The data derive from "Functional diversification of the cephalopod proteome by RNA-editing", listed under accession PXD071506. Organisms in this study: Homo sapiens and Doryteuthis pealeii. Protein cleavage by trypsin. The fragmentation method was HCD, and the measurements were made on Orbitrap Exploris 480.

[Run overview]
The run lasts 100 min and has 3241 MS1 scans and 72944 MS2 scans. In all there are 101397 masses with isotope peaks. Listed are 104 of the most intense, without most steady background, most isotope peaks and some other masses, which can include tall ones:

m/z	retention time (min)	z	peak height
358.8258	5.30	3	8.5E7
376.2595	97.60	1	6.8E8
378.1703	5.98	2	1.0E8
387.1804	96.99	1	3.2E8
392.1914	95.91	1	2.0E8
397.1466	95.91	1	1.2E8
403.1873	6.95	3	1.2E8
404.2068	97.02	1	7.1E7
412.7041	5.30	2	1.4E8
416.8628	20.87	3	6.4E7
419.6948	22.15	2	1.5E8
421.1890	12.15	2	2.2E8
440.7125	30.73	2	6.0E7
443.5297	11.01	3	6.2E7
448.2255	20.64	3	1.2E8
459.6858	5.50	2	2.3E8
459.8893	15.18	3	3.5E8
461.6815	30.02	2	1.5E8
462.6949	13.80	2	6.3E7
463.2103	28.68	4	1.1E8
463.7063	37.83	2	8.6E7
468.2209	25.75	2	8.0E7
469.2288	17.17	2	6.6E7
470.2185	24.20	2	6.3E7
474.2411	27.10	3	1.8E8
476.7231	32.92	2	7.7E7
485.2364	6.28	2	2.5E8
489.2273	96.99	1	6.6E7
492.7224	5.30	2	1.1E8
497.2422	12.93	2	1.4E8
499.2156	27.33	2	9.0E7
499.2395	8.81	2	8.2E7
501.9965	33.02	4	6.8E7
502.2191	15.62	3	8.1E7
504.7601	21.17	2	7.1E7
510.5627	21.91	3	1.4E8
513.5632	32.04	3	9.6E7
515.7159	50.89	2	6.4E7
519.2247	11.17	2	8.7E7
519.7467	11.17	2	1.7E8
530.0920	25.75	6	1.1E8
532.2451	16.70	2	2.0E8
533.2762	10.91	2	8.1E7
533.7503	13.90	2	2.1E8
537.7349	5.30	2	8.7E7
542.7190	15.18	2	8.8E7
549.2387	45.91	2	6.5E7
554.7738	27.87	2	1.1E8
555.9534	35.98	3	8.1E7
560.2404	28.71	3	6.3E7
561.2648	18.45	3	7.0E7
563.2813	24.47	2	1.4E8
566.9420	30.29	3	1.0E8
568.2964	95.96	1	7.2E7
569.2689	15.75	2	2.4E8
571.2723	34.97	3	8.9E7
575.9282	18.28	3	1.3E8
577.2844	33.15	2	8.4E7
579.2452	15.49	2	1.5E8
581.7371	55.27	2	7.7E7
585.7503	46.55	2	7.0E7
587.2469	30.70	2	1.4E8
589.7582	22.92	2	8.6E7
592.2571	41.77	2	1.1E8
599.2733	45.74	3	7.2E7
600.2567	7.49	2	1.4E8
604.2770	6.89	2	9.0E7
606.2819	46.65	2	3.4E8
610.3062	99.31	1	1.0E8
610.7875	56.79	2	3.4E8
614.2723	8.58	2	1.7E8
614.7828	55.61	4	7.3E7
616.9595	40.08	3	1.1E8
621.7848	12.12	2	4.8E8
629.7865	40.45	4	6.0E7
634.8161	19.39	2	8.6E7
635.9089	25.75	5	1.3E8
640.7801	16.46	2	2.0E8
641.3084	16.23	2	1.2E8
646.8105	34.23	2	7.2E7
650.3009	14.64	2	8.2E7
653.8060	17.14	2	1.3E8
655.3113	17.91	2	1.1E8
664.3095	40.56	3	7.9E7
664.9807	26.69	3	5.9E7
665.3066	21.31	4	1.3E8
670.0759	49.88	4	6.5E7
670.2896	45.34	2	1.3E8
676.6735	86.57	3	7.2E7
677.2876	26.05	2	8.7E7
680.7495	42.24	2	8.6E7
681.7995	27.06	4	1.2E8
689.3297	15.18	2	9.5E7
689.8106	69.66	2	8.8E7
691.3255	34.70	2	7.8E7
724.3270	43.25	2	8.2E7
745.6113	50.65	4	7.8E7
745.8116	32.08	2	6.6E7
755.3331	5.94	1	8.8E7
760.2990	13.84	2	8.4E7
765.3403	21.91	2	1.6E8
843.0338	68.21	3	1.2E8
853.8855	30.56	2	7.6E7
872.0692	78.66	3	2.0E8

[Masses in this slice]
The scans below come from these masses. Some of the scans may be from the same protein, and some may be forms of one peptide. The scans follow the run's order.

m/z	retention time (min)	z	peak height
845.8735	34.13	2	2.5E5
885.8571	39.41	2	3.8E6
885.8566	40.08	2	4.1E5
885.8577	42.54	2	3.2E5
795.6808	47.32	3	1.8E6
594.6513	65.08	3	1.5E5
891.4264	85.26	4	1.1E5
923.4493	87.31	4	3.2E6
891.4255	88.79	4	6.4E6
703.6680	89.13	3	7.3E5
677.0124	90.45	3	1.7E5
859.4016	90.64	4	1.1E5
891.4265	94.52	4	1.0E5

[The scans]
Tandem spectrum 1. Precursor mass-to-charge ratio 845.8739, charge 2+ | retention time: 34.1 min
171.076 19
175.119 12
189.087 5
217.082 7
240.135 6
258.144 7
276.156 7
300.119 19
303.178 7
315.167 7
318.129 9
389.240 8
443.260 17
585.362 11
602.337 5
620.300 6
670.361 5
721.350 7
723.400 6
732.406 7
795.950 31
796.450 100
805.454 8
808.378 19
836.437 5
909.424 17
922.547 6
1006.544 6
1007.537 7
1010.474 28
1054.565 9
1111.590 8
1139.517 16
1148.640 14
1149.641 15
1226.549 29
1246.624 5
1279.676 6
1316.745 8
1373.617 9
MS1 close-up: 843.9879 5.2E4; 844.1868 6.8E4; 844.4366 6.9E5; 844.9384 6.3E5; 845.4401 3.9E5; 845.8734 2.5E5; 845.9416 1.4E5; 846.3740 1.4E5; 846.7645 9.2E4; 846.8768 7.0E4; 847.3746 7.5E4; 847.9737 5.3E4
Plausible peptides: {"STEFSETTSTTSEQR": 0.99}
Protein: Clathrin assembly protein AP180 (AP180, Q9U6M6, Doryteuthis pealeii)
Peak annotations: 171.08 (b2-H2O) | 175.12 (y1) | 189.09 (b2) | 300.12 (b3-H2O) | 303.18 (y2) | 318.13 (b3) | 620.30 (y5) | 721.35 (y6) | 808.38 (y7) | 909.42 (y8) | 1010.47 (y9) | 1139.52 (y10) | 1226.55 (y11) | 1373.62 (y12)

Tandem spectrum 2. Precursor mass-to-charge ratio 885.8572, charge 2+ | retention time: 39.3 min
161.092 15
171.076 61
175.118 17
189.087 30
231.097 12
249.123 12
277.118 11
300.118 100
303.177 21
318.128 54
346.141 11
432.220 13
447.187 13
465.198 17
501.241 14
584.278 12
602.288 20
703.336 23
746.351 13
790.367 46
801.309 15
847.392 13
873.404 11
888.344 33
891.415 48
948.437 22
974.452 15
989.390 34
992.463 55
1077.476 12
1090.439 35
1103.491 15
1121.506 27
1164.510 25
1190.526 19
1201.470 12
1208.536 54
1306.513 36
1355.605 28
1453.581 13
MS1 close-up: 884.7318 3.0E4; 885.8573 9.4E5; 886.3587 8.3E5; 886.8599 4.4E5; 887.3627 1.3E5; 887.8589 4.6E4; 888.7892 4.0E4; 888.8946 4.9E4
Relative to scan 1, this peptide measures about 79.97 Da heavier. Shared peaks include scan 1's b2, b3, y1 and y2. Shifted by that mass: scan 1's y6 to 801.31, y7 to 888.34, y8 to 989.39, y9 to 1090.44, y11 to 1306.51.
Plausible peptides: {"STEFSETTSTT(+79.97)SEQR": 0.55, "STEFSETTSTTS(+79.97)EQR": 0.35, "STEFSETTST(+79.97)TSEQR": 0.05}
These differ only in where the modification sits.
Protein: Clathrin assembly protein AP180 (AP180, Q9U6M6, Doryteuthis pealeii)
Peak annotations (top candidate): 161.09 (a2) | 171.08 (b2-H2O) | 175.12 (y1) | 189.09 (b2) | 231.10 (int TE) | 249.12 (int EF-CO) | 277.12 (int EF) | 300.12 (b3-H2O) | 303.18 (y2) | 318.13 (b3) | 432.22 (y3) | 447.19 (b4-H2O) | 465.20 (b4) | 501.24 (y4-H2O) | 602.29 (y5-H3PO4) | 703.34 (y6-H3PO4) | 790.37 (y7-H3PO4) | 801.31 (y6) | 888.34 (y7) | 891.42 (y8-H3PO4) | 989.39 (y8) | 992.46 (y9-H3PO4) | 1090.44 (y9) | 1121.51 (y10-H3PO4) | 1201.47 (y10-H2O) | 1208.54 (y11-H3PO4) | 1306.51 (y11) | 1355.61 (y12-H3PO4) | 1453.58 (y12)

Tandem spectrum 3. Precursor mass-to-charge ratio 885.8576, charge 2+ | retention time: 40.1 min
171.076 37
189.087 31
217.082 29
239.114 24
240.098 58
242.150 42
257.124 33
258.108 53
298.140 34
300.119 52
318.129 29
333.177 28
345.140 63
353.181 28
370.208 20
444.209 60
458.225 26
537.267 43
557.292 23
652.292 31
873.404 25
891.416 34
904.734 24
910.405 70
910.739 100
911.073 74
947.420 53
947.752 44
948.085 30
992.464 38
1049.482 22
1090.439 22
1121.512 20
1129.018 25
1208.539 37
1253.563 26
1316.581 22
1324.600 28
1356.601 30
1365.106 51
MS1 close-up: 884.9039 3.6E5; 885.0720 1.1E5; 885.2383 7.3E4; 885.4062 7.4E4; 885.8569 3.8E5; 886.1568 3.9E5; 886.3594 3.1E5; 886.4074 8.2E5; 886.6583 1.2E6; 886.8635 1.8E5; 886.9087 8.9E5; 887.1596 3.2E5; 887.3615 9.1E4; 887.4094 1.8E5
Plausible peptides: {"STEFSETTS(+79.97)TTSEQR": 0.40, "STEFSETT(+79.97)STTSEQR": 0.20, "STEFSETTST(+79.97)TSEQR": 0.15, "STEFSETTSTT(+79.97)SEQR": 0.10}
These differ only in where the modification sits.
Protein: Clathrin assembly protein AP180 (AP180, Q9U6M6, Doryteuthis pealeii)
Peak annotations (top candidate): 171.08 (b2-H2O) | 189.09 (b2) | 300.12 (b3-H2O) | 318.13 (b3) | 891.42 (y8-H3PO4) | 992.46 (y9-H3PO4) | 1090.44 (y9) | 1121.51 (y10-H3PO4) | 1208.54 (y11-H3PO4)

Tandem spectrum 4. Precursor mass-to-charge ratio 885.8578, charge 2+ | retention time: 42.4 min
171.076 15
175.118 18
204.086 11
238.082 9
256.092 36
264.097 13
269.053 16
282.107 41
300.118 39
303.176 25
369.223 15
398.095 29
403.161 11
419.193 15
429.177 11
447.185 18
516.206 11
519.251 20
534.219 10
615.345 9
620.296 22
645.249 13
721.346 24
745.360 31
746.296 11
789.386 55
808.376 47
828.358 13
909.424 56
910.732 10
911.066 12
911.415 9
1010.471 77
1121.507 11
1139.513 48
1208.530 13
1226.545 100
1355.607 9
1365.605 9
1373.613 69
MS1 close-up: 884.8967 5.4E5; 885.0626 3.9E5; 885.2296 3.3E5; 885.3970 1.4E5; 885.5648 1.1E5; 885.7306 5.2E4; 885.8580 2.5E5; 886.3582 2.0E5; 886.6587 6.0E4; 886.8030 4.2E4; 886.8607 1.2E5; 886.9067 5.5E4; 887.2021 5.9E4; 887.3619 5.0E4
Compared with scan 1, this peptide measures about 79.97 Da heavier. Recurring here: that scan's y5, y6, y7, y8, y9, y10, y11 and y12. Shifted by that mass: that scan's b2 to 269.05, b3 to 398.10.
Plausible peptides: {"ST(+79.97)EFSETTSTTSEQR": 0.55, "S(+79.97)TEFSETTSTTSEQR": 0.40}
These differ only in where the modification sits.
Protein: Clathrin assembly protein AP180 (AP180, Q9U6M6, Doryteuthis pealeii)
Peak annotations (top candidate): 171.08 (b2-H3PO4) | 175.12 (y1) | 269.05 (b2) | 300.12 (b3-H3PO4) | 303.18 (y2) | 398.10 (b3) | 447.19 (b4-H3PO4) | 519.25 (y4) | 534.22 (b5-H3PO4) | 620.30 (y5) | 721.35 (y6) | 808.38 (y7) | 909.42 (y8) | 1010.47 (y9) | 1121.51 (y10-H2O) | 1139.51 (y10) | 1208.53 (y11-H2O) | 1226.55 (y11) | 1355.61 (y12-H2O) | 1373.61 (y12)

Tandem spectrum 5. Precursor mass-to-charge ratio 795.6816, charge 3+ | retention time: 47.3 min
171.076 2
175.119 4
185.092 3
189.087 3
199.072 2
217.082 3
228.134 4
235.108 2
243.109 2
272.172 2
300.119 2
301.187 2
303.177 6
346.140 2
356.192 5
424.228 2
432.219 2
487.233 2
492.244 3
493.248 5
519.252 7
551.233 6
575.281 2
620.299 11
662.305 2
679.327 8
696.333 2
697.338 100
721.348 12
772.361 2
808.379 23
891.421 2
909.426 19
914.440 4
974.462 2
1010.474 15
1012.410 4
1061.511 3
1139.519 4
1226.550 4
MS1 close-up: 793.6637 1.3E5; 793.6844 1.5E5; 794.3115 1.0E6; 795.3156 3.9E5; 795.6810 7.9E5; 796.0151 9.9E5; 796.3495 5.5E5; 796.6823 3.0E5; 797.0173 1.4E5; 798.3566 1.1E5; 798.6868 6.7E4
Compared with scan 1, this peptide measures about 694.29 Da heavier. The peaks in common include that scan's y2, y5, y6, y7, y8, y9, y10 and y11. Shifted by that mass: scan 1's b3 to 1012.41 (b8 here).
Plausible peptides: {"LNQMKS(+79.97)TEFSETTSTTSEQR": 0.80, "LNQMKST(+79.97)EFSETTSTTSEQR": 0.20}
These differ only in where the modification sits.
Protein: Clathrin assembly protein AP180 (AP180, Q9U6M6, Doryteuthis pealeii)
Peak annotations (top candidate): 171.08 (int TS-H2O) | 175.12 (y1) | 189.09 (int TS) | 199.07 (int SE-H2O) | 217.08 (int SE) | 228.13 (b2) | 235.11 (int FS) | 243.11 (int NQ) | 303.18 (y2) | 356.19 (b3) | 432.22 (y3) | 487.23 (b4) | 519.25 (y4) | 620.30 (y5) | 721.35 (y6) | 808.38 (y7) | 891.42 (y8-H2O) | 909.43 (y8) | 914.44 (b8-H3PO4) | 1010.47 (y9) | 1012.41 (b8) | 1061.51 (b9-H3PO4) | 1139.52 (y10) | 1226.55 (y11)

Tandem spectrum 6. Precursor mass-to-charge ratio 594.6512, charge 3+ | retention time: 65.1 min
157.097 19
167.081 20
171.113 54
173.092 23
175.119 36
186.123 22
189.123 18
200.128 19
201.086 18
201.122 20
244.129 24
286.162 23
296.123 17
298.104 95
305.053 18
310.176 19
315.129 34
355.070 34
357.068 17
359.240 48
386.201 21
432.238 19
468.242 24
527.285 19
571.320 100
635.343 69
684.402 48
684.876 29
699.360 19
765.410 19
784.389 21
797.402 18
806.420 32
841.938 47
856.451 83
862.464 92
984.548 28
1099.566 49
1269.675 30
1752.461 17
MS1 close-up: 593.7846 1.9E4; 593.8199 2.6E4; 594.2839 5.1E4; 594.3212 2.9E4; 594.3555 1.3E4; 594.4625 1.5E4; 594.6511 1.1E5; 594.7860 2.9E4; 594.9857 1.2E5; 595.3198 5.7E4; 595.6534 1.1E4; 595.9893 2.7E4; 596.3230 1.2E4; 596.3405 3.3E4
Plausible peptides: {"VAENVGIDKGDIPDLAR": 0.99}
Protein: Clathrin assembly protein AP180 (AP180, Q9U6M6, Doryteuthis pealeii)
Peak annotations: 157.10 (int VG) | 171.11 (b2) | 173.09 (int AE-CO) | 175.12 (y1) | 186.12 (int KG) | 201.09 (int AE) | 244.13 (int DK) | 286.16 (y5++) | 315.13 (int AEN) | 359.24 (y3) | 571.32 (y5) | 635.34 (y12++) | 684.40 (y6) | 684.88 (y13++) | 806.42 (y15++) | 841.94 (y16++) | 856.45 (y8) | 984.55 (y9) | 1099.57 (y10) | 1269.68 (y12)

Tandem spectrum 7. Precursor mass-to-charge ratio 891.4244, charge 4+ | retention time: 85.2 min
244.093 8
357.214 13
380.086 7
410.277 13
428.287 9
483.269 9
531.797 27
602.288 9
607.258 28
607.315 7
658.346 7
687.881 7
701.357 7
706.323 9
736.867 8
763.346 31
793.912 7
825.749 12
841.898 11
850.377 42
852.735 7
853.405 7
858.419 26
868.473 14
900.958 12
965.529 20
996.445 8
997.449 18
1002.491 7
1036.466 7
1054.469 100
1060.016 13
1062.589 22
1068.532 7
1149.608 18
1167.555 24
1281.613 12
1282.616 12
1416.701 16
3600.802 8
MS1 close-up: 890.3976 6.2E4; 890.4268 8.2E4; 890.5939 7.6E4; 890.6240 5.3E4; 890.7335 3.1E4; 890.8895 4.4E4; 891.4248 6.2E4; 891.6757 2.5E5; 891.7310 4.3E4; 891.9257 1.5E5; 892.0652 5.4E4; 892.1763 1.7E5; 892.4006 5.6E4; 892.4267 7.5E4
Plausible peptides: {"KLPAS(+79.97)TSKPAGFTAALNTMADQNLGFSGVSDEEK": 0.30, "KLPASTS(+79.97)KPAGFTAALNTMADQNLGFSGVSDEEK": 0.25, "KLPASTSKPAGFTAALNT(+79.97)MADQNLGFSGVSDEEK": 0.15, "KLPAST(+79.97)SKPAGFTAALNTMADQNLGFSGVSDEEK": 0.10}
These differ only in where the modification sits.
Protein: Clathrin assembly protein AP180 (AP180, Q9U6M6, Doryteuthis pealeii), if the peptide is right
Peak annotations (top candidate): 244.09 (int DQ) | 357.21 (int TAAL) | 410.28 (b4) | 607.26 (y5) | 706.32 (y6) | 763.35 (y7) | 850.38 (y8) | 997.45 (y9) | 1036.47 (y10-H2O) | 1054.47 (y10) | 1167.56 (y11)

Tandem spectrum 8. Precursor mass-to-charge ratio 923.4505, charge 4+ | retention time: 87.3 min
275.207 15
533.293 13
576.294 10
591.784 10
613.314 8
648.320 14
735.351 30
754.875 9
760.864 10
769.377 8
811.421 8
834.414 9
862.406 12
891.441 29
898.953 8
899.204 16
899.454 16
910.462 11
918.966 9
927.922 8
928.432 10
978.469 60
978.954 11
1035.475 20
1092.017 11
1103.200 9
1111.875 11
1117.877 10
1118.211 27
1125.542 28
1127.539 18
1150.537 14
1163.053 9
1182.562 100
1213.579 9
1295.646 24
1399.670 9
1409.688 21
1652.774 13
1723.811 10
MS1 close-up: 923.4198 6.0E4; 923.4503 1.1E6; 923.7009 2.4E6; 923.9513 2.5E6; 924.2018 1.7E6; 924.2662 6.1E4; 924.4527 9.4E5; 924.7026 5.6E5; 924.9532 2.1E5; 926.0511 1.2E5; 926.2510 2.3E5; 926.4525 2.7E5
Plausible peptides: {"KLPAS(+79.97)TSKPAGFTAALNTMADQNLGFSGVSDEEKK": 0.45, "KLPASTS(+79.97)KPAGFTAALNTMADQNLGFSGVSDEEKK": 0.35, "KLPAST(+79.97)SKPAGFTAALNTMADQNLGFSGVSDEEKK": 0.20}
These differ only in where the modification sits.
Protein: Clathrin assembly protein AP180 (AP180, Q9U6M6, Doryteuthis pealeii)
Peak annotations (top candidate): 275.21 (y2) | 533.29 (y4) | 591.78 (y11++) | 648.32 (y5) | 735.35 (y6) | 754.88 (b15++) | 760.86 (y14-NH3++) | 769.38 (y14++) | 811.42 (b16++) | 834.41 (y7) | 862.41 (y16++) | 891.44 (y8) | 898.95 (prec-H3PO4++++) | 899.20 (prec-H3PO4++++ 13C) | 899.45 (prec-H3PO4++++ 13C2) | 918.97 (b18++) | 927.92 (y17++) | 928.43 (y17++ 13C) | 978.47 (y9) | 1035.48 (y19++) | 1092.02 (y20++) | 1125.54 (y10) | 1127.54 (y21++) | 1150.54 (y33+++) | 1163.05 (y22++) | 1182.56 (y11) | 1213.58 (y23++) | 1295.65 (y12) | 1399.67 (y27++) | 1409.69 (y13) | 1652.77 (y15) | 1723.81 (y16)

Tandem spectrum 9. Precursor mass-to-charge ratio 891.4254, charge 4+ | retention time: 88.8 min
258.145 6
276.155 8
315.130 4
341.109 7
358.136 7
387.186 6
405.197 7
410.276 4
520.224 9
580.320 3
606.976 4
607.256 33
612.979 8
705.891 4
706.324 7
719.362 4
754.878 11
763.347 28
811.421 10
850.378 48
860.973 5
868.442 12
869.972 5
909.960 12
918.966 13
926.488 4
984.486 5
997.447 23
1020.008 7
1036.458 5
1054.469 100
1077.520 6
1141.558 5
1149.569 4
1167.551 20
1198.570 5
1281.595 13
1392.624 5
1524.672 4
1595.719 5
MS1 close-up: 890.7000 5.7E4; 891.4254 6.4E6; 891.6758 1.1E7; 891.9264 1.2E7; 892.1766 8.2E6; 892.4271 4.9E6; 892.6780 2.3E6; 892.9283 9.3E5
Plausible peptides: {"KLPAS(+79.97)TSKPAGFTAALNTMADQNLGFSGVSDEEK": 0.40, "KLPASTS(+79.97)KPAGFTAALNTMADQNLGFSGVSDEEK": 0.30, "KLPAST(+79.97)SKPAGFTAALNTMADQNLGFSGVSDEEK": 0.15, "KLPASTSKPAGFT(+79.97)AALNTMADQNLGFSGVSDEEK": 0.10}
These differ only in where the modification sits.
Protein: Clathrin assembly protein AP180 (AP180, Q9U6M6, Doryteuthis pealeii)
Peak annotations (top candidate): 258.15 (y2-H2O) | 276.16 (y2) | 315.13 (int ADQ) | 358.14 (int DQN) | 387.19 (y3-H2O) | 405.20 (y3) | 410.28 (b4) | 520.22 (y4) | 607.26 (y5) | 612.98 (b18+++) | 705.89 (b15-H3PO4++) | 706.32 (y6) | 719.36 (b14++) | 754.88 (b15++) | 763.35 (y7) | 811.42 (b16++) | 850.38 (y8) | 868.44 (b17++) | 869.97 (b18-H3PO4++) | 909.96 (b18-H2O++) | 918.97 (b18++) | 984.49 (b19++) | 997.45 (y9) | 1020.01 (b20++) | 1036.46 (y10-H2O) | 1054.47 (y10) | 1077.52 (b21++) | 1141.56 (b22++) | 1167.55 (y11) | 1198.57 (b23++) | 1281.60 (y12) | 1392.62 (y13-NH3) | 1524.67 (y14) | 1595.72 (y15)

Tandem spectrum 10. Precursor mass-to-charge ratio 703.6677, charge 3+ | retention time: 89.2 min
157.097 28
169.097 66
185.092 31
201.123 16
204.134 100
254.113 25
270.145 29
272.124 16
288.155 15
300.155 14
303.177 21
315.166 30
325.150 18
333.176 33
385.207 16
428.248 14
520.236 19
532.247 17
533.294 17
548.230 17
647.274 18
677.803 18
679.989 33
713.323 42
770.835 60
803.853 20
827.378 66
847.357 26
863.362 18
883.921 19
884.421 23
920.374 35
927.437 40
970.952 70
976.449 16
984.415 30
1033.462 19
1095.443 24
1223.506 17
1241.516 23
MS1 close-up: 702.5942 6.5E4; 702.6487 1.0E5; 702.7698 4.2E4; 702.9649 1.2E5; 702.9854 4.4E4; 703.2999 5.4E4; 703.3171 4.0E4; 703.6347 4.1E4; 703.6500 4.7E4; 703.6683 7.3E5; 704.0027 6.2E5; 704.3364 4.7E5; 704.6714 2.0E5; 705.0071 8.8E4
Plausible peptides: {"APSSLLDALEQHY(+79.97)ASLEGK": 0.99}
Protein: Clathrin assembly protein AP180 (AP180, Q9U6M6, Doryteuthis pealeii)
Peak annotations: 157.10 (int PS-CO) | 169.10 (b2) | 185.09 (int PS) | 201.12 (int SL) | 204.13 (y2) | 254.11 (int PSS-H2O) | 270.15 (int SSL-H2O) | 272.12 (int PSS) | 288.16 (int SSL) | 300.16 (int LDA) | 315.17 (y3-H2O) | 325.15 (b4-H2O) | 333.18 (y3) | 385.21 (int PSSL) | 428.25 (y4-H2O) | 533.29 (y5) | 548.23 (y9-NH3++) | 677.80 (y11++) | 679.99 (y18+++) | 713.32 (y12++) | 770.84 (y13++) | 827.38 (y14++) | 847.36 (y7) | 883.92 (y15++) | 884.42 (y15++ 13C) | 927.44 (y16++) | 970.95 (y17++) | 984.42 (y8) | 1095.44 (y9-NH3) | 1223.51 (y10-H2O) | 1241.52 (y10)

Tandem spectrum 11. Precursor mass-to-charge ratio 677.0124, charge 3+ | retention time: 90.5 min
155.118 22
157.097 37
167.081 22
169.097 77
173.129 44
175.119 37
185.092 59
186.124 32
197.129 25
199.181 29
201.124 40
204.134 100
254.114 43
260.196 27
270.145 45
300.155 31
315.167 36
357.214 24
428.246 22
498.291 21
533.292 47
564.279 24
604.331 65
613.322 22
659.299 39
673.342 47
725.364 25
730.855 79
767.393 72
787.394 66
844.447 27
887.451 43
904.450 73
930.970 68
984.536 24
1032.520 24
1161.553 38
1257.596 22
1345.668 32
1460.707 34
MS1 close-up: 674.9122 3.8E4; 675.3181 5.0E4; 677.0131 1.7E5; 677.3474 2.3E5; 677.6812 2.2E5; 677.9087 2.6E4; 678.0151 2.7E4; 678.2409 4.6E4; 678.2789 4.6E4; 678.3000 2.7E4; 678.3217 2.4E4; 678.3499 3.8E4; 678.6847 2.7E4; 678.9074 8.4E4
Relative to scan 10, the neutral mass is about 79.97 Da lighter. Shared peaks include that scan's b2, y2 and y5. Moved by the same mass, divided by the ion's charge: scan 10's y7 to 767.39, y8 to 904.45, y10 to 1161.55, y12++ to 673.34, y13++ to 730.86.
Plausible peptides: {"APSSLLDALEQHYASLEGK": 0.99}
Protein: Clathrin assembly protein AP180 (AP180, Q9U6M6, Doryteuthis pealeii)
Peak annotations: 157.10 (int PS-CO) | 167.08 (int PS-H2O) | 169.10 (b2) | 173.13 (int SL-CO) | 185.09 (int PS) | 186.12 (y2-H2O) | 201.12 (int SL) | 204.13 (y2) | 300.16 (int LDA) | 315.17 (y3-H2O) | 428.25 (y4-H2O) | 498.29 (int PSSLL) | 533.29 (y5) | 604.33 (y6) | 613.32 (int PSSLLD) | 673.34 (y12++) | 730.86 (y13++) | 767.39 (y7) | 787.39 (y14++) | 887.45 (y16++) | 904.45 (y8) | 930.97 (y17++) | 1032.52 (y9) | 1161.55 (y10) | 1257.60 (y11-NH3) | 1345.67 (y12) | 1460.71 (y13)

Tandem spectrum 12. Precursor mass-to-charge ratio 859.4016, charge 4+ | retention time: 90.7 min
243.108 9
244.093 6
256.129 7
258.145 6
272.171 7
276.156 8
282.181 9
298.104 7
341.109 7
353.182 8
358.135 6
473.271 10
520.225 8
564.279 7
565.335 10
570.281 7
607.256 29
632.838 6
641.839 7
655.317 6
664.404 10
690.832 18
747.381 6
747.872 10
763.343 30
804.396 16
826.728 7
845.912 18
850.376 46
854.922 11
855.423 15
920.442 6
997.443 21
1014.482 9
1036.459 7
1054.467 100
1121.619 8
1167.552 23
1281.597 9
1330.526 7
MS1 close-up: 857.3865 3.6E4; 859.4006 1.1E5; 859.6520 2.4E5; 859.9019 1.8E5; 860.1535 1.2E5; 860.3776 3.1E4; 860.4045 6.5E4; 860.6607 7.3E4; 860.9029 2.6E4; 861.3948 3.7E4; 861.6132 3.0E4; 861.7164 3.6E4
Plausible peptides: {"LPASTS(+79.97)KPAGFTAALNTMADQNLGFSGVSDEEK": 0.40, "LPAS(+79.97)TSKPAGFTAALNTMADQNLGFSGVSDEEK": 0.30, "LPAST(+79.97)SKPAGFTAALNTMADQNLGFSGVSDEEK": 0.15, "LPASTSKPAGFT(+79.97)AALNTMADQNLGFSGVSDEEK": 0.15}
These differ only in where the modification sits.
Protein: Clathrin assembly protein AP180 (AP180, Q9U6M6, Doryteuthis pealeii)
Peak annotations (top candidate): 243.11 (int QN) | 244.09 (int DQ) | 256.13 (int PAS) | 258.15 (y2-H2O) | 276.16 (y2) | 282.18 (b3) | 358.14 (int DQN) | 520.23 (y4) | 607.26 (y5) | 641.84 (b14-H3PO4++) | 655.32 (b13++) | 690.83 (b14++) | 763.34 (y7) | 804.40 (b16++) | 845.91 (b17-H2O++) | 850.38 (y8) | 854.92 (b17++) | 855.42 (b17++ 13C) | 920.44 (b18++) | 997.44 (y9) | 1036.46 (y10-H2O) | 1054.47 (y10) | 1167.55 (y11) | 1281.60 (y12)

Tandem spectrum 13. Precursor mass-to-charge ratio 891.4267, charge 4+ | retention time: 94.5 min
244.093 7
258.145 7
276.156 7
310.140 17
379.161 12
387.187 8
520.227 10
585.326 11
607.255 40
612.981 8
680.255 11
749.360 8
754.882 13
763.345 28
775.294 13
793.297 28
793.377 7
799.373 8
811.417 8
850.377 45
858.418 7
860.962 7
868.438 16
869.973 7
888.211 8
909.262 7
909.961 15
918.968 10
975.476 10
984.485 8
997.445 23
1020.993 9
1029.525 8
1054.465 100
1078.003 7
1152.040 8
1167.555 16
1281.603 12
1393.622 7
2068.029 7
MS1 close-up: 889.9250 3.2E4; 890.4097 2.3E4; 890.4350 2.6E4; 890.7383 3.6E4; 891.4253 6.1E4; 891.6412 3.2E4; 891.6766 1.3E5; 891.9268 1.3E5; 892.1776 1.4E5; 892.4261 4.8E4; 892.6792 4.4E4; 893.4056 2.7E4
Plausible peptides: {"KLPAS(+79.97)TSKPAGFTAALNTMADQNLGFSGVSDEEK": 0.30, "KLPASTS(+79.97)KPAGFTAALNTMADQNLGFSGVSDEEK": 0.30, "KLPASTSKPAGFT(+79.97)AALNTMADQNLGFSGVSDEEK": 0.15, "KLPAST(+79.97)SKPAGFTAALNTMADQNLGFSGVSDEEK": 0.15}
These differ only in where the modification sits.
Protein: Clathrin assembly protein AP180 (AP180, Q9U6M6, Doryteuthis pealeii)
Peak annotations (top candidate): 244.09 (int DQ) | 258.15 (y2-H2O) | 276.16 (y2) | 387.19 (y3-H2O) | 520.23 (y4) | 607.26 (y5) | 612.98 (b18+++) | 754.88 (b15++) | 763.35 (y7) | 799.37 (b23+++) | 811.42 (b16++) | 850.38 (y8) | 868.44 (b17++) | 869.97 (b18-H3PO4++) | 909.96 (b18-H2O++) | 918.97 (b18++) | 975.48 (b19-H2O++) | 984.49 (b19++) | 997.45 (y9) | 1054.47 (y10) | 1167.56 (y11) | 1281.60 (y12)

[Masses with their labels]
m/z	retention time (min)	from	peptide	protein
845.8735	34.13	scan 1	STEFSETTSTTSEQR	AP180
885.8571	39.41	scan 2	STEFSETTSTT(+79.97)SEQR (site uncertain)	AP180
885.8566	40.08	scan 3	STEFSETTS(+79.97)TTSEQR (site uncertain)	AP180
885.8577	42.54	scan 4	ST(+79.97)EFSETTSTTSEQR (site uncertain)	AP180
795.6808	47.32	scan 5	LNQMKS(+79.97)TEFSETTSTTSEQR (site uncertain)	AP180
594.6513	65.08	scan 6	VAENVGIDKGDIPDLAR	AP180
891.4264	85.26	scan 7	KLPAS(+79.97)TSKPAGFTAALNTMADQNLGFSGVSDEEK (only a guess)	AP180, if the peptide is right
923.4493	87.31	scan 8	KLPAS(+79.97)TSKPAGFTAALNTMADQNLGFSGVSDEEKK (site uncertain)	AP180
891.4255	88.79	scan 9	KLPAS(+79.97)TSKPAGFTAALNTMADQNLGFSGVSDEEK (site uncertain)	AP180
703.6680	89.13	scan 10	APSSLLDALEQHY(+79.97)ASLEGK	AP180
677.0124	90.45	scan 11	APSSLLDALEQHYASLEGK	AP180
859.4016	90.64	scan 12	LPASTS(+79.97)KPAGFTAALNTMADQNLGFSGVSDEEK (site uncertain)	AP180
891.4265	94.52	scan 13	KLPAS(+79.97)TSKPAGFTAALNTMADQNLGFSGVSDEEK (site uncertain)	AP180

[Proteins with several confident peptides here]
- Scans 1, 2, 3, 4, 5, 6, 8, 9, 10, 11, 12 and 13: 7 peptides of Clathrin assembly protein AP180 (AP180, Q9U6M6, Doryteuthis pealeii). These scans cover residues 274-344 and 354-373 of its 751 residues. Scan 7 may belong here too.